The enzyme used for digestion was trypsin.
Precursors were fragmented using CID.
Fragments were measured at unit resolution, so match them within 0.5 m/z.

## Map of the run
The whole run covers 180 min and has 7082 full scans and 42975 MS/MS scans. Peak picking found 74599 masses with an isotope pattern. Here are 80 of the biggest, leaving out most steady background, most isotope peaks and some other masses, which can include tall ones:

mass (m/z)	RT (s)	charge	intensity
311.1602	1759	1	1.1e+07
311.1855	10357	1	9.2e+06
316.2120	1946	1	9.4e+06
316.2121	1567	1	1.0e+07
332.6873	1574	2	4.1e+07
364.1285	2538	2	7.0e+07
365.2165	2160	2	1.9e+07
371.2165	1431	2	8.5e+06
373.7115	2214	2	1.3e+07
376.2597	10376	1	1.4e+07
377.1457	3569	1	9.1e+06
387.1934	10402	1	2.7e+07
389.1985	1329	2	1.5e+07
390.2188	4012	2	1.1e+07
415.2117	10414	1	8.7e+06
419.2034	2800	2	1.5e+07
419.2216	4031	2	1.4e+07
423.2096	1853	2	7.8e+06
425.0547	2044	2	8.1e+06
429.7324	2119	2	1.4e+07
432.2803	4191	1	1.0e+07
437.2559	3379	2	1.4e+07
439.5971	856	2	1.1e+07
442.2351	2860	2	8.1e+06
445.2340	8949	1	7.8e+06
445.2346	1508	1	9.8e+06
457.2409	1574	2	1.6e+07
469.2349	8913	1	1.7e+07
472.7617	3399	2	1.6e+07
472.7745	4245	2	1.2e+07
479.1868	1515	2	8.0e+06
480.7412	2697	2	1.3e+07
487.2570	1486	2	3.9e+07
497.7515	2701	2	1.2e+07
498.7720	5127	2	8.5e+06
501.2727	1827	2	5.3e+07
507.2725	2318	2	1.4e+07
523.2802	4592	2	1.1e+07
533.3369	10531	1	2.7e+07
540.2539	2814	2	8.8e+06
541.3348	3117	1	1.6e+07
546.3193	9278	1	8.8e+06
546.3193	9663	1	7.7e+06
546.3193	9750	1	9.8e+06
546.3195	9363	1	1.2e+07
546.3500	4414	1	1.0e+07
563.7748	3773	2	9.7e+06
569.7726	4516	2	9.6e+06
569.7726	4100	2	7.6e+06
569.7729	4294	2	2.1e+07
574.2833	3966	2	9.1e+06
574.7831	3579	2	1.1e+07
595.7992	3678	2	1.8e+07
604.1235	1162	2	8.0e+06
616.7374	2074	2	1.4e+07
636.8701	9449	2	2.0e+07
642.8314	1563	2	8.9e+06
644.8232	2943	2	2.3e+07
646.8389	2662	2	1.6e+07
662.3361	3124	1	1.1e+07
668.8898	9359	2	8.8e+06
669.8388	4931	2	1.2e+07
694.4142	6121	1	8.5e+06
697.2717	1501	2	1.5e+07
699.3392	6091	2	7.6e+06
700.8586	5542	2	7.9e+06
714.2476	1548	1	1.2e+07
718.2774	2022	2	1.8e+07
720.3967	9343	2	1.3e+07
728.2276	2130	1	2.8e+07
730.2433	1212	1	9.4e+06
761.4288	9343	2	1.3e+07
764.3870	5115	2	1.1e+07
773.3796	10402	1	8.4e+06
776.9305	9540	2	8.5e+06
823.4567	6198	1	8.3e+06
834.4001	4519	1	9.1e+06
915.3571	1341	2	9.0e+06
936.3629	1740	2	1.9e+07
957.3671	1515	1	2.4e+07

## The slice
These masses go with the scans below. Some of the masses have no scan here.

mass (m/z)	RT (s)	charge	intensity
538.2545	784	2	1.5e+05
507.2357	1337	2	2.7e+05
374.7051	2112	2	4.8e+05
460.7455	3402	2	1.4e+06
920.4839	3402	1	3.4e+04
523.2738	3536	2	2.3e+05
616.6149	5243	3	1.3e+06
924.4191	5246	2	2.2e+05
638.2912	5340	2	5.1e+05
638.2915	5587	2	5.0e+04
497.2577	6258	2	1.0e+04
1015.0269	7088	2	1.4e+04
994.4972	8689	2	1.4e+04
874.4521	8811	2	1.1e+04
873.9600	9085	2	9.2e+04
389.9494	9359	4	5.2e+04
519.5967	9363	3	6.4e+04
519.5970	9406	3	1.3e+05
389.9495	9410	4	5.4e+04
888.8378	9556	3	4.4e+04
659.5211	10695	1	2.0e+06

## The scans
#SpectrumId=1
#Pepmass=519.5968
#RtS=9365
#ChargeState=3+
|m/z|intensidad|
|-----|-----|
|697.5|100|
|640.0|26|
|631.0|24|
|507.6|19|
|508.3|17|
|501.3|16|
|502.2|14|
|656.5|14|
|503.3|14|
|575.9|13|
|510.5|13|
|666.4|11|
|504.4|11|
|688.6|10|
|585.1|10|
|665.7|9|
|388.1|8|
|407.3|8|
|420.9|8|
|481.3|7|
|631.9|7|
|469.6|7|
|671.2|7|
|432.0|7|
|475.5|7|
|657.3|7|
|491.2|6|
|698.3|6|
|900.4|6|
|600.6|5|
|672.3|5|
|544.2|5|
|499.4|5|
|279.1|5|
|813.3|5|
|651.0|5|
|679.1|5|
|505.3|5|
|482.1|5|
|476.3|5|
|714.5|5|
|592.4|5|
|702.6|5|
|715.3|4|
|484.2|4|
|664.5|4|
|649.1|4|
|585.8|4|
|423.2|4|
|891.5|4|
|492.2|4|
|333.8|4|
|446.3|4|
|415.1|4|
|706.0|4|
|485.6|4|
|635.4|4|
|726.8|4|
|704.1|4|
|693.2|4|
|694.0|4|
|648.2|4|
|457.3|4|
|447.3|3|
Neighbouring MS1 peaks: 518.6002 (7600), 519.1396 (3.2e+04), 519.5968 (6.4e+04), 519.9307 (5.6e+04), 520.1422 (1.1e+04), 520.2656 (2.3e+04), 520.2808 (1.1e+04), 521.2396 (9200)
Rank 1: YDQHLSFYDLKK 99%
Peak annotations: b2 (279.1); y3 (388.1); b3 or y6^2 (407.3); y8^2 (507.6); b4 (544.2); y9^2 (575.9); b9^2 (585.1); y10-18^2 (631.0); y10^2 (640.0); y5 (666.4); y11^2 (697.5); y6 (813.3); b7 (891.5); y7 (900.4)

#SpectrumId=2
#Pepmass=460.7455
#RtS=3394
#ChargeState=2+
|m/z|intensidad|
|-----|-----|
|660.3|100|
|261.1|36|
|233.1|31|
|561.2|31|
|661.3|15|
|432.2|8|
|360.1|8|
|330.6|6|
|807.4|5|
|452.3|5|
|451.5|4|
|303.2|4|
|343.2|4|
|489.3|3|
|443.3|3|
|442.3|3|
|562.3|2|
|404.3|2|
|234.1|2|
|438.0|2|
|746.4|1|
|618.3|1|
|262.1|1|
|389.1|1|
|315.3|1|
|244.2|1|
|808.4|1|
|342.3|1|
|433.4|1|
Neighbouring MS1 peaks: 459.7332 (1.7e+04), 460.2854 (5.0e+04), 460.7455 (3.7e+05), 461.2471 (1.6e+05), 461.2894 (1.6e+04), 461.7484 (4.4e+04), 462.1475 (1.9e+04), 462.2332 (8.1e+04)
Rank 1: LFVEEQR 99%
Peak annotations: a2 (233.1); b2 (261.1); y2 (303.2); y5^2 (330.6); b3-17 (343.2); b3 (360.1); y6^2 (404.3); y3 (432.2); y3 iso1 (433.4); b4 (489.3); y4 (561.2); y4 iso1 (562.3); b5 (618.3); y5 (660.3); y5 iso1 (661.3); y6 (807.4); y6 iso1 (808.4)

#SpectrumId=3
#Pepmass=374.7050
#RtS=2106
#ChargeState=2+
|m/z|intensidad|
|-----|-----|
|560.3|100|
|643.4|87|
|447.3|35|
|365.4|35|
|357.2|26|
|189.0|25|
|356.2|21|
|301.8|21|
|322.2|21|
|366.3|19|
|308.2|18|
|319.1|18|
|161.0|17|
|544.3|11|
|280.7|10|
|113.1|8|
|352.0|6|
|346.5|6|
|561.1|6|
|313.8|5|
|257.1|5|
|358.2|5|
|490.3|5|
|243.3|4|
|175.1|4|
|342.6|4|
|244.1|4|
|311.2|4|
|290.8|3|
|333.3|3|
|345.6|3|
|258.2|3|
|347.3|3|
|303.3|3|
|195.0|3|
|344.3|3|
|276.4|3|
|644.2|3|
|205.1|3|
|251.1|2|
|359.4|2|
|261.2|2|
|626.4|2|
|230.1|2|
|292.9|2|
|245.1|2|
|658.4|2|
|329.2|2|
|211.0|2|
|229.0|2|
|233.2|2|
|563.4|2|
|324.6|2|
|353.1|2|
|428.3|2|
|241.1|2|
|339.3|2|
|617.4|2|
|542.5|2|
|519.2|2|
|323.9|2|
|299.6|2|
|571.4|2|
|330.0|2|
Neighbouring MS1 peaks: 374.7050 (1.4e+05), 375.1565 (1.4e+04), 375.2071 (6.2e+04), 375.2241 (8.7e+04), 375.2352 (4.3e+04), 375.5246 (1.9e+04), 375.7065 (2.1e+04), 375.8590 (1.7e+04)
Rank 1: GMINKVS 99%
Peak annotations: a2 (161.0); b2 (189.0); y2 (205.1); y5^2 (280.7); b6^2 (322.2); y3 (333.3); p-18^2 (365.4); y4 (447.3); b5 (544.3); y5 (560.3); b6-17 (626.4); b6 (643.4); b6 iso1 (644.2)

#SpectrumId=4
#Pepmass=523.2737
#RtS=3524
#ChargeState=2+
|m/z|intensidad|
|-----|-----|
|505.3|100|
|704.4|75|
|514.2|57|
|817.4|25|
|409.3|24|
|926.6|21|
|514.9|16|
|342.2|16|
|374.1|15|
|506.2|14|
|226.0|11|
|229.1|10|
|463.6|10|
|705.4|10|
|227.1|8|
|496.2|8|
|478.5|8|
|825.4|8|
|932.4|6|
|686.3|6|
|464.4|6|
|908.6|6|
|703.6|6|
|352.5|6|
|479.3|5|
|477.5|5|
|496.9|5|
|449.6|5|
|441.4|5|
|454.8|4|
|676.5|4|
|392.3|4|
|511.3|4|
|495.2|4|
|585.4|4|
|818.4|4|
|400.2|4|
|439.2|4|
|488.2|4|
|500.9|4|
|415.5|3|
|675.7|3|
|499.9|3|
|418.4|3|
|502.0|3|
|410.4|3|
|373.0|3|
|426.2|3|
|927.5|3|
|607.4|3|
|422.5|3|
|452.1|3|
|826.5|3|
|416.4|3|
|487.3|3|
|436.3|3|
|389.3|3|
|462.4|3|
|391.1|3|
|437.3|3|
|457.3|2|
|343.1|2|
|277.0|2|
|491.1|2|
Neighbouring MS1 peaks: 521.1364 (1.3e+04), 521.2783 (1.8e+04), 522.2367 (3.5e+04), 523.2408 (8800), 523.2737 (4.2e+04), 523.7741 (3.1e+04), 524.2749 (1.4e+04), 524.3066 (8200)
Rank 1: IDLPEKETT 99%
Peak annotations: b2 (229.1); b3 (342.2); y7^2 (409.3); p-18^2 (514.2); y5 (607.4); y6-18 (686.3); y6 (704.4); y6 iso1 (705.4); y7 (817.4); y7 iso1 (818.4); b7 (825.4); b7 iso1 (826.5); b8-18 (908.6); b8 (926.6); b8 iso1 (927.5); y8 (932.4)

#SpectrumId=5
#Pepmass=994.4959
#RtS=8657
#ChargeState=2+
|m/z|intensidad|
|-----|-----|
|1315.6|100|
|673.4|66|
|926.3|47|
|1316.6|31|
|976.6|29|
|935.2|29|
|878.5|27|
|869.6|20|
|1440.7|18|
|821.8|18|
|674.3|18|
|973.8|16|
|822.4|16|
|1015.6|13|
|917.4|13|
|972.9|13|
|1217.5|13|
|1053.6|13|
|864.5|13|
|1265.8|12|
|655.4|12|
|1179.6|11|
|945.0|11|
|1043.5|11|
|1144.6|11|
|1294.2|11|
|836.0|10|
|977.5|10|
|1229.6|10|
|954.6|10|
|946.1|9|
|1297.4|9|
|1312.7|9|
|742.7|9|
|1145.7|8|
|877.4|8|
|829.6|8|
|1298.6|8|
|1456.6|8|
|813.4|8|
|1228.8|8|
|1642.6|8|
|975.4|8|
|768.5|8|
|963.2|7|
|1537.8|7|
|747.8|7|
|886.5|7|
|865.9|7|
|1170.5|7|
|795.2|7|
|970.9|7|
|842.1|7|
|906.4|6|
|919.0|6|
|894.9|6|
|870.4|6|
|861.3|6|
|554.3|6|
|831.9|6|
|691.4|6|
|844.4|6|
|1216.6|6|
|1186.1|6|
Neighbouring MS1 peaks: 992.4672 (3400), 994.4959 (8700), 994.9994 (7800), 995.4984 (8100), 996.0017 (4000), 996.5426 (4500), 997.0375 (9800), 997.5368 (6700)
Rank 1: VYGIDKPLEEGNPDDILT 99%
Peak annotations: y6-18 (655.4); y6 (673.4); y6 iso1 (674.3); y8 (844.4); b16^2 (878.5); b8 (886.5); b17^2 (935.2); y17^2 (945.0); b9 (1015.6); b10 (1144.6); b10 iso1 (1145.7); b12-17 (1298.6); y12 (1312.7); b12 (1315.6); b12 iso1 (1316.6); y13 (1440.7); y14-18 (1537.8); b15 (1642.6)

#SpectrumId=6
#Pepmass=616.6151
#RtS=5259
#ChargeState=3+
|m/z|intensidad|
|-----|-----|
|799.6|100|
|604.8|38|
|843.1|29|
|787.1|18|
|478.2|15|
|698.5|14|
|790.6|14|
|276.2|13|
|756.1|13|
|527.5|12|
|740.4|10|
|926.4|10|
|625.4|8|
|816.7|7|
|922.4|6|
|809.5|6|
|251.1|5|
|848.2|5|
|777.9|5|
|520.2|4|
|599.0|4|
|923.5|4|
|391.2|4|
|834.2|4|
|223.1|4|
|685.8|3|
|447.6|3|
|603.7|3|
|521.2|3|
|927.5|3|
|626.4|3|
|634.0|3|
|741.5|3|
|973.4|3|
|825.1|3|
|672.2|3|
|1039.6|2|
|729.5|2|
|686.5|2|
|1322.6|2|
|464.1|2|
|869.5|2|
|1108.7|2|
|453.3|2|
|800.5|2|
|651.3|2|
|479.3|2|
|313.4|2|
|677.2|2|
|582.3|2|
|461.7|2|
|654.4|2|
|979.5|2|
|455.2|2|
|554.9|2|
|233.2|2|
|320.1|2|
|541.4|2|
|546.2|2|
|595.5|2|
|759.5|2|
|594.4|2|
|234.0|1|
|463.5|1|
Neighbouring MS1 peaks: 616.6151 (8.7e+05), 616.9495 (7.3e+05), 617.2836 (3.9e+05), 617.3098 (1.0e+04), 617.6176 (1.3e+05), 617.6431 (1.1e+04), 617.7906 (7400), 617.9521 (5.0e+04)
Rank 1: YSSDEKVLGEDFSDTR 99%
Peak annotations: b2 (251.1); y2 (276.2); y3 (391.2); y4 (478.2); y4 iso1 (479.3); y9^2 (520.2); y14-18^3 (527.5); y5 (625.4); y5 iso1 (626.4); y11^2 (634.0); b12^2 (685.8); y12^2 (698.5); b13^2 (729.5); y6 (740.4); y6 iso1 (741.5); y13^2 (756.1); b14-18^2 (777.9); b14^2 (787.1); y14-18^2 (790.6); y14^2 (799.6); b7 (809.5); y15^2 (843.1); y7 (869.5); b8 (922.4); b8 iso1 (923.5); y8 (926.4); y8 iso1 (927.5); b9 (979.5); y9 (1039.6); b10 (1108.7)

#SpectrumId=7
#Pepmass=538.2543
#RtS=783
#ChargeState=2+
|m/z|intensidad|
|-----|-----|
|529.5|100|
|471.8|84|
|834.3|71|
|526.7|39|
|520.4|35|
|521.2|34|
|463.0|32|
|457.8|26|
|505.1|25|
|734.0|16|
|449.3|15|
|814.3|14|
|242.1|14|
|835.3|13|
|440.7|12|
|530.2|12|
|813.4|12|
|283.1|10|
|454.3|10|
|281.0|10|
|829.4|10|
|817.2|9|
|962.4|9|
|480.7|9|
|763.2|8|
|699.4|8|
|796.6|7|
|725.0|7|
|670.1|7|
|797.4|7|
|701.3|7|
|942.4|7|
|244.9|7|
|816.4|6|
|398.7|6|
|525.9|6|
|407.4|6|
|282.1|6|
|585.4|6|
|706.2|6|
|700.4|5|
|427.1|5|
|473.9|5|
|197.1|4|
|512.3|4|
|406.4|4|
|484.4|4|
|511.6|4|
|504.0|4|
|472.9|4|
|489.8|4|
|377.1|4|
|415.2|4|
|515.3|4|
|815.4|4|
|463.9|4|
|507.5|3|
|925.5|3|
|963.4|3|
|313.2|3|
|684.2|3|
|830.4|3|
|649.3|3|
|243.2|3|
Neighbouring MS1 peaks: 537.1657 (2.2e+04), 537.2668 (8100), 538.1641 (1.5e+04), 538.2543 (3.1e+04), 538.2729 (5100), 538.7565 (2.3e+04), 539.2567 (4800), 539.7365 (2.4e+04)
Rank 1: IKAGGGTNNED 99%
Peak annotations: b2 (242.1); y2-18 (244.9); b3 (313.2); y3 (377.1); b5 (427.1); b10^2 (471.8); b6 (484.4); p-18^2 (529.5); b7 (585.4); y6 (649.3); b8 (699.4); y7 (706.2); y8 (763.2); b9 (813.4); y9-17 (817.2); y9 (834.3); y9 iso1 (835.3); b10-17 (925.5); b10 (942.4); y10 (962.4); y10 iso1 (963.4)

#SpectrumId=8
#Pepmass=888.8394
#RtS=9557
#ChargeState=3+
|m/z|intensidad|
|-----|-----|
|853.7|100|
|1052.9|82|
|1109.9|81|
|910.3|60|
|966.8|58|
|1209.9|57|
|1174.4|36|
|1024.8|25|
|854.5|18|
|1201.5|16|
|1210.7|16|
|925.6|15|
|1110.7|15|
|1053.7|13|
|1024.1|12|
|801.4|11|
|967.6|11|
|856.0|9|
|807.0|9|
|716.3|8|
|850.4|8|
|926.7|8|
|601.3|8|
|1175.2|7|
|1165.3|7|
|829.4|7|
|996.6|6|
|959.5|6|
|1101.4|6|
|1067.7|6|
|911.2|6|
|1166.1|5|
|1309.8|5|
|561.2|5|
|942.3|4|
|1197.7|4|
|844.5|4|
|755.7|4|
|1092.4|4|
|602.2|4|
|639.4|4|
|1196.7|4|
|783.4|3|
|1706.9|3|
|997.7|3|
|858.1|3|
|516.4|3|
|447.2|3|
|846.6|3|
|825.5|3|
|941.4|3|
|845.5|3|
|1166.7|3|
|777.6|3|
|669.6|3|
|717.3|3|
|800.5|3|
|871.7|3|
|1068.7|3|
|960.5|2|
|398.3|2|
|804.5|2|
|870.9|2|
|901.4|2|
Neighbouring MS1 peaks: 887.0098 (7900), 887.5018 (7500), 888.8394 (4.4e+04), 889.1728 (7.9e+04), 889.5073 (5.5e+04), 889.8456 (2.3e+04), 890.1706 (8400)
Rank 1: VFAENGDLIPVTVIEAAPNVVLQKK 99%
Peak annotations: b4 (447.2); y4 (516.4); b5 (561.2); b7-17 (716.3); b7-17 iso1 (717.3); y14^2 (755.7); y23^3 (807.0); b8-17 (829.4); b8 (846.6); y16^2 (853.7); y24^3 (856.0); y17^2 (910.3); y8 (925.6); y8 iso1 (926.7); b9-18 (941.4); b9 (959.5); b9 iso1 (960.5); y18^2 (966.8); y9 (996.6); y9 iso1 (997.7); y19^2 (1024.1); y20^2 (1052.9); y10 (1067.7); y10 iso1 (1068.7); y21^2 (1109.9); y22^2 (1174.4); y11 (1196.7); y23^2 (1209.9); y12 (1309.8)

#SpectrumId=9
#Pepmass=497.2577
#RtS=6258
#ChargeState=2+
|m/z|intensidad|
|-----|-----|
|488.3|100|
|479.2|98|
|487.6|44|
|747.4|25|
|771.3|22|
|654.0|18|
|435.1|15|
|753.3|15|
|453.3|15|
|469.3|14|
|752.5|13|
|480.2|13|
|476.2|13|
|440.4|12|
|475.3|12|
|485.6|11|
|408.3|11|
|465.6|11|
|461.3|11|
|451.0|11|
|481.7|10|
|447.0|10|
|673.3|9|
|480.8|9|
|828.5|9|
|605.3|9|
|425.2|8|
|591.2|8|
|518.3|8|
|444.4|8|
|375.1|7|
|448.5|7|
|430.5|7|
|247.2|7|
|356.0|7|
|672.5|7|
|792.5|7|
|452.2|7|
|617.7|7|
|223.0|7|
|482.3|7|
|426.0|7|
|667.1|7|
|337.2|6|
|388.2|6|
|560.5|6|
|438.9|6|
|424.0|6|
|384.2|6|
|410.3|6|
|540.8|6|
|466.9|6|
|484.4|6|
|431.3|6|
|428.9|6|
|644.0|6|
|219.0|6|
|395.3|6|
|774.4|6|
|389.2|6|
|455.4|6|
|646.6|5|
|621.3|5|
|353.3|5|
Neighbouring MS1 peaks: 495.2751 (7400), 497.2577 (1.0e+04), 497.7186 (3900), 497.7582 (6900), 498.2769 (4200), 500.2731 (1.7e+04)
Rank 1: EMKESKNK 45%
Peak annotations: y4 (476.2); p-18^2 (488.3); b4 (518.3); y5 or b5 (605.3)

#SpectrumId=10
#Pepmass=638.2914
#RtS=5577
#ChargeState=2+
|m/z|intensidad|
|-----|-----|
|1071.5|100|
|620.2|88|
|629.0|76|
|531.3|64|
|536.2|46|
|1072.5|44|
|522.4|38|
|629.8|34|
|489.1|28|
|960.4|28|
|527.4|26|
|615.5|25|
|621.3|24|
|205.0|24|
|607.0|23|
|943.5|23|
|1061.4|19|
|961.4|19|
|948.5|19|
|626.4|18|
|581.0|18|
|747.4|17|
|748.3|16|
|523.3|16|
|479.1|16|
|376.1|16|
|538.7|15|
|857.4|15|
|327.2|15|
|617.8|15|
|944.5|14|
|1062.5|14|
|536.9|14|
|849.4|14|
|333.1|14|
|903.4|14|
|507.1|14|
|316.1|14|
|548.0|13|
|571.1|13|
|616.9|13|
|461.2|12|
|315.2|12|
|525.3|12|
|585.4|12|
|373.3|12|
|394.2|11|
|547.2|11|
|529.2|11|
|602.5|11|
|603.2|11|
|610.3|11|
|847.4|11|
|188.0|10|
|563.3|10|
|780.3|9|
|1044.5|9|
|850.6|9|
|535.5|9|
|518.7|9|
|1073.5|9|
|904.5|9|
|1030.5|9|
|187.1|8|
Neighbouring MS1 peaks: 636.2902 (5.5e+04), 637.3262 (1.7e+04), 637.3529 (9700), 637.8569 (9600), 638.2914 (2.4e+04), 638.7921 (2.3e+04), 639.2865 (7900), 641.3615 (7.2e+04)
Rank 1: DVTGGVNHYQW 99%
Peak annotations: a2 or y1-18 (187.1); y1 (205.0); y2-18 (315.2); b3 (316.1); y2 (333.1); b4 (373.3); y9-18^2 (522.4); b6 (529.2); y9^2 (531.3); b10^2 (536.2); y10^2 (581.0); p-18^2 (629.0); y5 (747.4); b8 (780.3); y7 (903.4); y7 iso1 (904.5); b9 (943.5); b9 iso1 (944.5); y8 (960.4); y8 iso1 (961.4); y9 (1061.4); y9 iso1 (1062.5); b10 (1071.5); b10 iso1 (1072.5)

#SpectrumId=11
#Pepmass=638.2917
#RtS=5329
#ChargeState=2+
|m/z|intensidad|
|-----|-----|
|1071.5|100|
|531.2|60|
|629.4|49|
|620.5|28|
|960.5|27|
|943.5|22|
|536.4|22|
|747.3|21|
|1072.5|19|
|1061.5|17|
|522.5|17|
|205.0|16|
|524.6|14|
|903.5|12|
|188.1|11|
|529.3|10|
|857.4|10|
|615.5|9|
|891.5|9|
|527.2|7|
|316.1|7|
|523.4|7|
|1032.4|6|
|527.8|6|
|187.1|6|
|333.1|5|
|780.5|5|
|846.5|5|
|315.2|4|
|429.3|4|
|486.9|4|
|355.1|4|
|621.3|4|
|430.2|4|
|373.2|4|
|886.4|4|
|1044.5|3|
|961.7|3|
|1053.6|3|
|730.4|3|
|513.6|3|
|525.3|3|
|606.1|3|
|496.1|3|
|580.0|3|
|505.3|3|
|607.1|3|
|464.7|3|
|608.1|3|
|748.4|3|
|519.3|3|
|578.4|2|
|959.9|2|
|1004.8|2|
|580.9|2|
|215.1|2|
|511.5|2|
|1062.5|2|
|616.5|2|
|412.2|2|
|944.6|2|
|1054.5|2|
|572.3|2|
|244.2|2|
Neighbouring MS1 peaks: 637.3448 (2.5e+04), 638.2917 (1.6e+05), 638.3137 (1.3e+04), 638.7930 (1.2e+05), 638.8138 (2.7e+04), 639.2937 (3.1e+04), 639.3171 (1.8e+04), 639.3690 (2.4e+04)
Same precursor as scan 10, but 4 min earlier. Recurring here: scan 10's b10^2, y1, y2, y5, y7, y8, y9 and y9^2.
Rank 1: DVTGGVNHYQW 99%
Peak annotations: y1-17 (188.1); y1 (205.0); b2 (215.1); y2-18 (315.2); y2 (333.1); b4-18 (355.1); b4 (373.2); b5-18 (412.2); y3 (496.1); y9-18^2 (522.5); b6 (529.3); y9^2 (531.2); b10^2 (536.4); p-18^2 (629.4); y5-17 (730.4); y5 (747.3); y5 iso1 (748.4); b8 (780.5); y6 (846.5); y7-17 (886.4); y7 (903.5); b9 (943.5); b9 iso1 (944.6); y8 (960.5); y8 iso1 (961.7); y9-17 (1044.5); b10-18 (1053.6); y9 (1061.5); y9 iso1 (1062.5); b10 (1071.5); b10 iso1 (1072.5)

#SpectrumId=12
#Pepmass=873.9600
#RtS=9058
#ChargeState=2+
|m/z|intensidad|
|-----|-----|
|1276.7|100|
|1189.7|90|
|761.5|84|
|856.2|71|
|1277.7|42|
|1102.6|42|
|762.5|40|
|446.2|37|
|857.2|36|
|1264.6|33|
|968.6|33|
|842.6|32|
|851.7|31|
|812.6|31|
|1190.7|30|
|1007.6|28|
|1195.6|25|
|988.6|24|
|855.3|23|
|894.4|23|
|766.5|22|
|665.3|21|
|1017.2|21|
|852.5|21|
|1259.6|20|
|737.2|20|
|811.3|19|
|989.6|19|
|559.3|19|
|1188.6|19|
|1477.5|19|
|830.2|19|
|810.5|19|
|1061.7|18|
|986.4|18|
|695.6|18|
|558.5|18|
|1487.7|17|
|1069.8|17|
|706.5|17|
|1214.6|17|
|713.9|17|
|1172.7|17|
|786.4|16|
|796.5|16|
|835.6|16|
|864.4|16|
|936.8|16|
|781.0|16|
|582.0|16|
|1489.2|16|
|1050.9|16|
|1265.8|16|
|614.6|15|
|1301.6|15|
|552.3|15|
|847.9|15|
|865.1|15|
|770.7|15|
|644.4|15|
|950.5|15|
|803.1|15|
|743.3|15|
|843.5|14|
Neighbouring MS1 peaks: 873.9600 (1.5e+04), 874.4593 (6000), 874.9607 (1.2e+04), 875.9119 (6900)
Rank 1: ELDLSSNNISDISVLK 99%
Peak annotations: y4 (446.2); y5 (559.3); y13^2 (695.6); y7 (761.5); y7 iso1 (762.5); p-18^2 (865.1); b9 (986.4); y9 (988.6); y9 iso1 (989.6); y10 (1102.6); y11-17 (1172.7); b11 (1188.6); y11 (1189.7); y11 iso1 (1190.7); y12 (1276.7); y12 iso1 (1277.7); b12 (1301.6); b14 (1487.7)

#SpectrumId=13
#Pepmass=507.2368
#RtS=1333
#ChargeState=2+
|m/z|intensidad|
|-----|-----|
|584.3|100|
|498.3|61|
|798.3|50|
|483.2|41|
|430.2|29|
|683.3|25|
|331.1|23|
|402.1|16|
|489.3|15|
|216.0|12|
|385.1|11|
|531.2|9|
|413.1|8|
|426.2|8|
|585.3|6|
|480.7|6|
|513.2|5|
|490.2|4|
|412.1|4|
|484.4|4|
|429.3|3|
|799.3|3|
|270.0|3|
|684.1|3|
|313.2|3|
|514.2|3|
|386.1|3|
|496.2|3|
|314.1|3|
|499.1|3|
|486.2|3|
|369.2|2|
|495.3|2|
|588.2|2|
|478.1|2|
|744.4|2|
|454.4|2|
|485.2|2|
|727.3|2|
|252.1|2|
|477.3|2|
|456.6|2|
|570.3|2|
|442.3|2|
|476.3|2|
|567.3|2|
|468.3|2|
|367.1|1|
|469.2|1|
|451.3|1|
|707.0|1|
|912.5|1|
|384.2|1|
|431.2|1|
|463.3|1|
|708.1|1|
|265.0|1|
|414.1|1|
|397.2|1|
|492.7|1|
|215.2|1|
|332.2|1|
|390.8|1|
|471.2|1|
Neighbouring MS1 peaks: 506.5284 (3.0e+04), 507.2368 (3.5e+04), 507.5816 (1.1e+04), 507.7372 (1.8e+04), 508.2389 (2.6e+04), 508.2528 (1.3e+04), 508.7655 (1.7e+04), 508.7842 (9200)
Rank 1: TNDVTGGVNH 99%
Peak annotations: b2 (216.0); y2 (270.0); b3-18 (313.2); b3 (331.1); y3 (369.2); a4 (402.1); b4-18 (412.1); b4-17 (413.1); b4-17 iso1 (414.1); y4 (426.2); b4 (430.2); b4 iso1 (431.2); y5 (483.2); p-18^2 (498.3); b5-18 (513.2); b5 (531.2); y6 (584.3); y6 iso1 (585.3); b6 (588.2); y7 (683.3); b8 (744.4); y8 (798.3); y8 iso1 (799.3)

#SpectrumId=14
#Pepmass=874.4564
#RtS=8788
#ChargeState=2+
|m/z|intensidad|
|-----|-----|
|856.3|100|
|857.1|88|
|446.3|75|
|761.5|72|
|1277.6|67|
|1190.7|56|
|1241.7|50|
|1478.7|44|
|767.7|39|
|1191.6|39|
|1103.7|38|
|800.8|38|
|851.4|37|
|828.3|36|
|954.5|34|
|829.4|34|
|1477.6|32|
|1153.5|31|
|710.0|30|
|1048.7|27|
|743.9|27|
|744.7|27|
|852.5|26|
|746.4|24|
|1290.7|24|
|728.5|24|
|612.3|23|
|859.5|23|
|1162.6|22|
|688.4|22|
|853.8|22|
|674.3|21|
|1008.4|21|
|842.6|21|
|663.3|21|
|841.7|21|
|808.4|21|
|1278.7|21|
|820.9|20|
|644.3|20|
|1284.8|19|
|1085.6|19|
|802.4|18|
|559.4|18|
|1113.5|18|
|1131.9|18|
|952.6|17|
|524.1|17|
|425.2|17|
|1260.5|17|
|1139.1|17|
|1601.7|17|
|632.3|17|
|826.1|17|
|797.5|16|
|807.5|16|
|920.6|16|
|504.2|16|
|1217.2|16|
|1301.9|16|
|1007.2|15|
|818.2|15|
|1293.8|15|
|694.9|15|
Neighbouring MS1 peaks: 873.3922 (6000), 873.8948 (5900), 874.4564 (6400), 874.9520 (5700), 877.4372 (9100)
Against scan 12, this peptide measures about 0.99 Da heavier. The peaks in common include that scan's y4, y5 and y7.
Rank 1: ELDLSSNN[Deamidated]ISDISVLK 55%; ELDLSSN[Deamidated]NISDISVLK 30%
Peak annotations (top candidate): y4 (446.3); y5 (559.4); y6 (674.3); y7 (761.5); b8-18 (856.3); y10-18 (1085.6); y10 (1103.7); y11 (1190.7); y11 iso1 (1191.6); y12 (1277.6); y12 iso1 (1278.7); b15 (1601.7)

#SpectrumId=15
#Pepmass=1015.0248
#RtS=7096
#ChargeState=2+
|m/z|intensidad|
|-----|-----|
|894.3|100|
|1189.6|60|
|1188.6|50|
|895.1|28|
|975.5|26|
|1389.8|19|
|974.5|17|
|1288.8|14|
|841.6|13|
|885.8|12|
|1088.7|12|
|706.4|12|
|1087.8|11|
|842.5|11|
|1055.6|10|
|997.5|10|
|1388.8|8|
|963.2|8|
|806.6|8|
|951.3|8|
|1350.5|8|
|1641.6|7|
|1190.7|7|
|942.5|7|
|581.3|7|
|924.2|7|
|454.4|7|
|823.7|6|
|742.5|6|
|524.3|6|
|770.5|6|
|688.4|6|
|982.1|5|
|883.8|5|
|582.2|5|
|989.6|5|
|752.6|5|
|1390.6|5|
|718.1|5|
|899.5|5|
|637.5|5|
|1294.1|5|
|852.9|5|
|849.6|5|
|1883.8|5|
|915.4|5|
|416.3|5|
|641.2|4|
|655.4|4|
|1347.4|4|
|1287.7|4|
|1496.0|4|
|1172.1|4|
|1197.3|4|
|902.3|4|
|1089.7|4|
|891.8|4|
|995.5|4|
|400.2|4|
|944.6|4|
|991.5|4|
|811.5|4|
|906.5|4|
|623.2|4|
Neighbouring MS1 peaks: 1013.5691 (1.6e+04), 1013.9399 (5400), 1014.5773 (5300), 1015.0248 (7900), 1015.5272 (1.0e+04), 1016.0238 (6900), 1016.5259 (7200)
Rank 1: EIPSDVTVTLNDNNTVAVK 90%
Peak annotations: y4 (416.3); b5-18 (524.3); b7 (742.5); b8 (841.6); y17^2 (894.3); b9 (942.5); y9 (974.5); b10 (1055.6); y10 (1087.8); y11 (1188.6); y12 (1287.7); y13 (1388.8)

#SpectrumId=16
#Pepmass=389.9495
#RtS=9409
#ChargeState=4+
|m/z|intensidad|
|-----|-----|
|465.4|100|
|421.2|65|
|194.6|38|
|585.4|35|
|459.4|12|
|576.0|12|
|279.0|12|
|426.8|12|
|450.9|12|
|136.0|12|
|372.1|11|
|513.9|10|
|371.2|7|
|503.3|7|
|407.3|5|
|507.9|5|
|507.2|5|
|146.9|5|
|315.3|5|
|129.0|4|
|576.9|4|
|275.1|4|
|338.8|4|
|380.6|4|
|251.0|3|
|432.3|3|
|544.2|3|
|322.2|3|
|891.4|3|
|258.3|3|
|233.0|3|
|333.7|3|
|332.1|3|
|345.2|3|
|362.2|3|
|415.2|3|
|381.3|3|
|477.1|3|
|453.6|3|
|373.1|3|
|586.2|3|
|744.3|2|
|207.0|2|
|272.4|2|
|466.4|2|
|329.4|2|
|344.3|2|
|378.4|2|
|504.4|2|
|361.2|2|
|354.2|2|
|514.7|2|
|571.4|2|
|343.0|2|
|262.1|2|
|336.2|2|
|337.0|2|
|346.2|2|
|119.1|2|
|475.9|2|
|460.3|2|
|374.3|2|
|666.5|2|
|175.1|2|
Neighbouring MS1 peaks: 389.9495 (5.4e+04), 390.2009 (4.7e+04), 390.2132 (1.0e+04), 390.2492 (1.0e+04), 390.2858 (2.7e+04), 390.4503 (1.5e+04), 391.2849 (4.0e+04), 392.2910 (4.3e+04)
The same neutral mass as scan 1, in a different charge state. The peaks in common include that scan's b2, b4, b7, b9^2 and y8^2.
Rank 1: YDQHLSFYDLKK 99%
Peak annotations: y1-18 (129.0); Imm-Y (136.0); y1 (146.9); y3^2 (194.6); a2 (251.0); y2 (275.1); b2 (279.0); y6^2 (407.3); y10-18^3 or y10-17^3 (421.2); y10^3 (426.8); y7^2 (450.9); y11-18^3 or y11-17^3 (459.4); y11^3 (465.4); y4 (503.3); y4 iso1 (504.4); y8^2 (507.2); b4 (544.2); y9^2 or b9-18^2 (576.0); b9^2 (585.4); b6 (744.3); b7 (891.4)

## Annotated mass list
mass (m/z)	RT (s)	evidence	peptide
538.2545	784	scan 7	IKAGGGTNNED
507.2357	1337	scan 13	TNDVTGGVNH
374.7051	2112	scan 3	GMINKVS
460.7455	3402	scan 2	LFVEEQR
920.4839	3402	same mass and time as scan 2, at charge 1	LFVEEQR
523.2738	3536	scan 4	IDLPEKETT
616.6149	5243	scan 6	YSSDEKVLGEDFSDTR
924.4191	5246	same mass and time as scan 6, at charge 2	YSSDEKVLGEDFSDTR
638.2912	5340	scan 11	DVTGGVNHYQW
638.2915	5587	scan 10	DVTGGVNHYQW
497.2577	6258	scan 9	EMKESKNK (only a guess)
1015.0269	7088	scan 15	EIPSDVTVTLNDNNTVAVK
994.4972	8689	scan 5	VYGIDKPLEEGNPDDILT
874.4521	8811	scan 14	ELDLSSNN[Deamidated]ISDISVLK (site uncertain)
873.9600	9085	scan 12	ELDLSSNNISDISVLK
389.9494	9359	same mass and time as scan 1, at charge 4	YDQHLSFYDLKK
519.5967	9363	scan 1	YDQHLSFYDLKK
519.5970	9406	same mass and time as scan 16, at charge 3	YDQHLSFYDLKK
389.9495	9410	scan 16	YDQHLSFYDLKK
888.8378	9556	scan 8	VFAENGDLIPVTVIEAAPNVVLQKK
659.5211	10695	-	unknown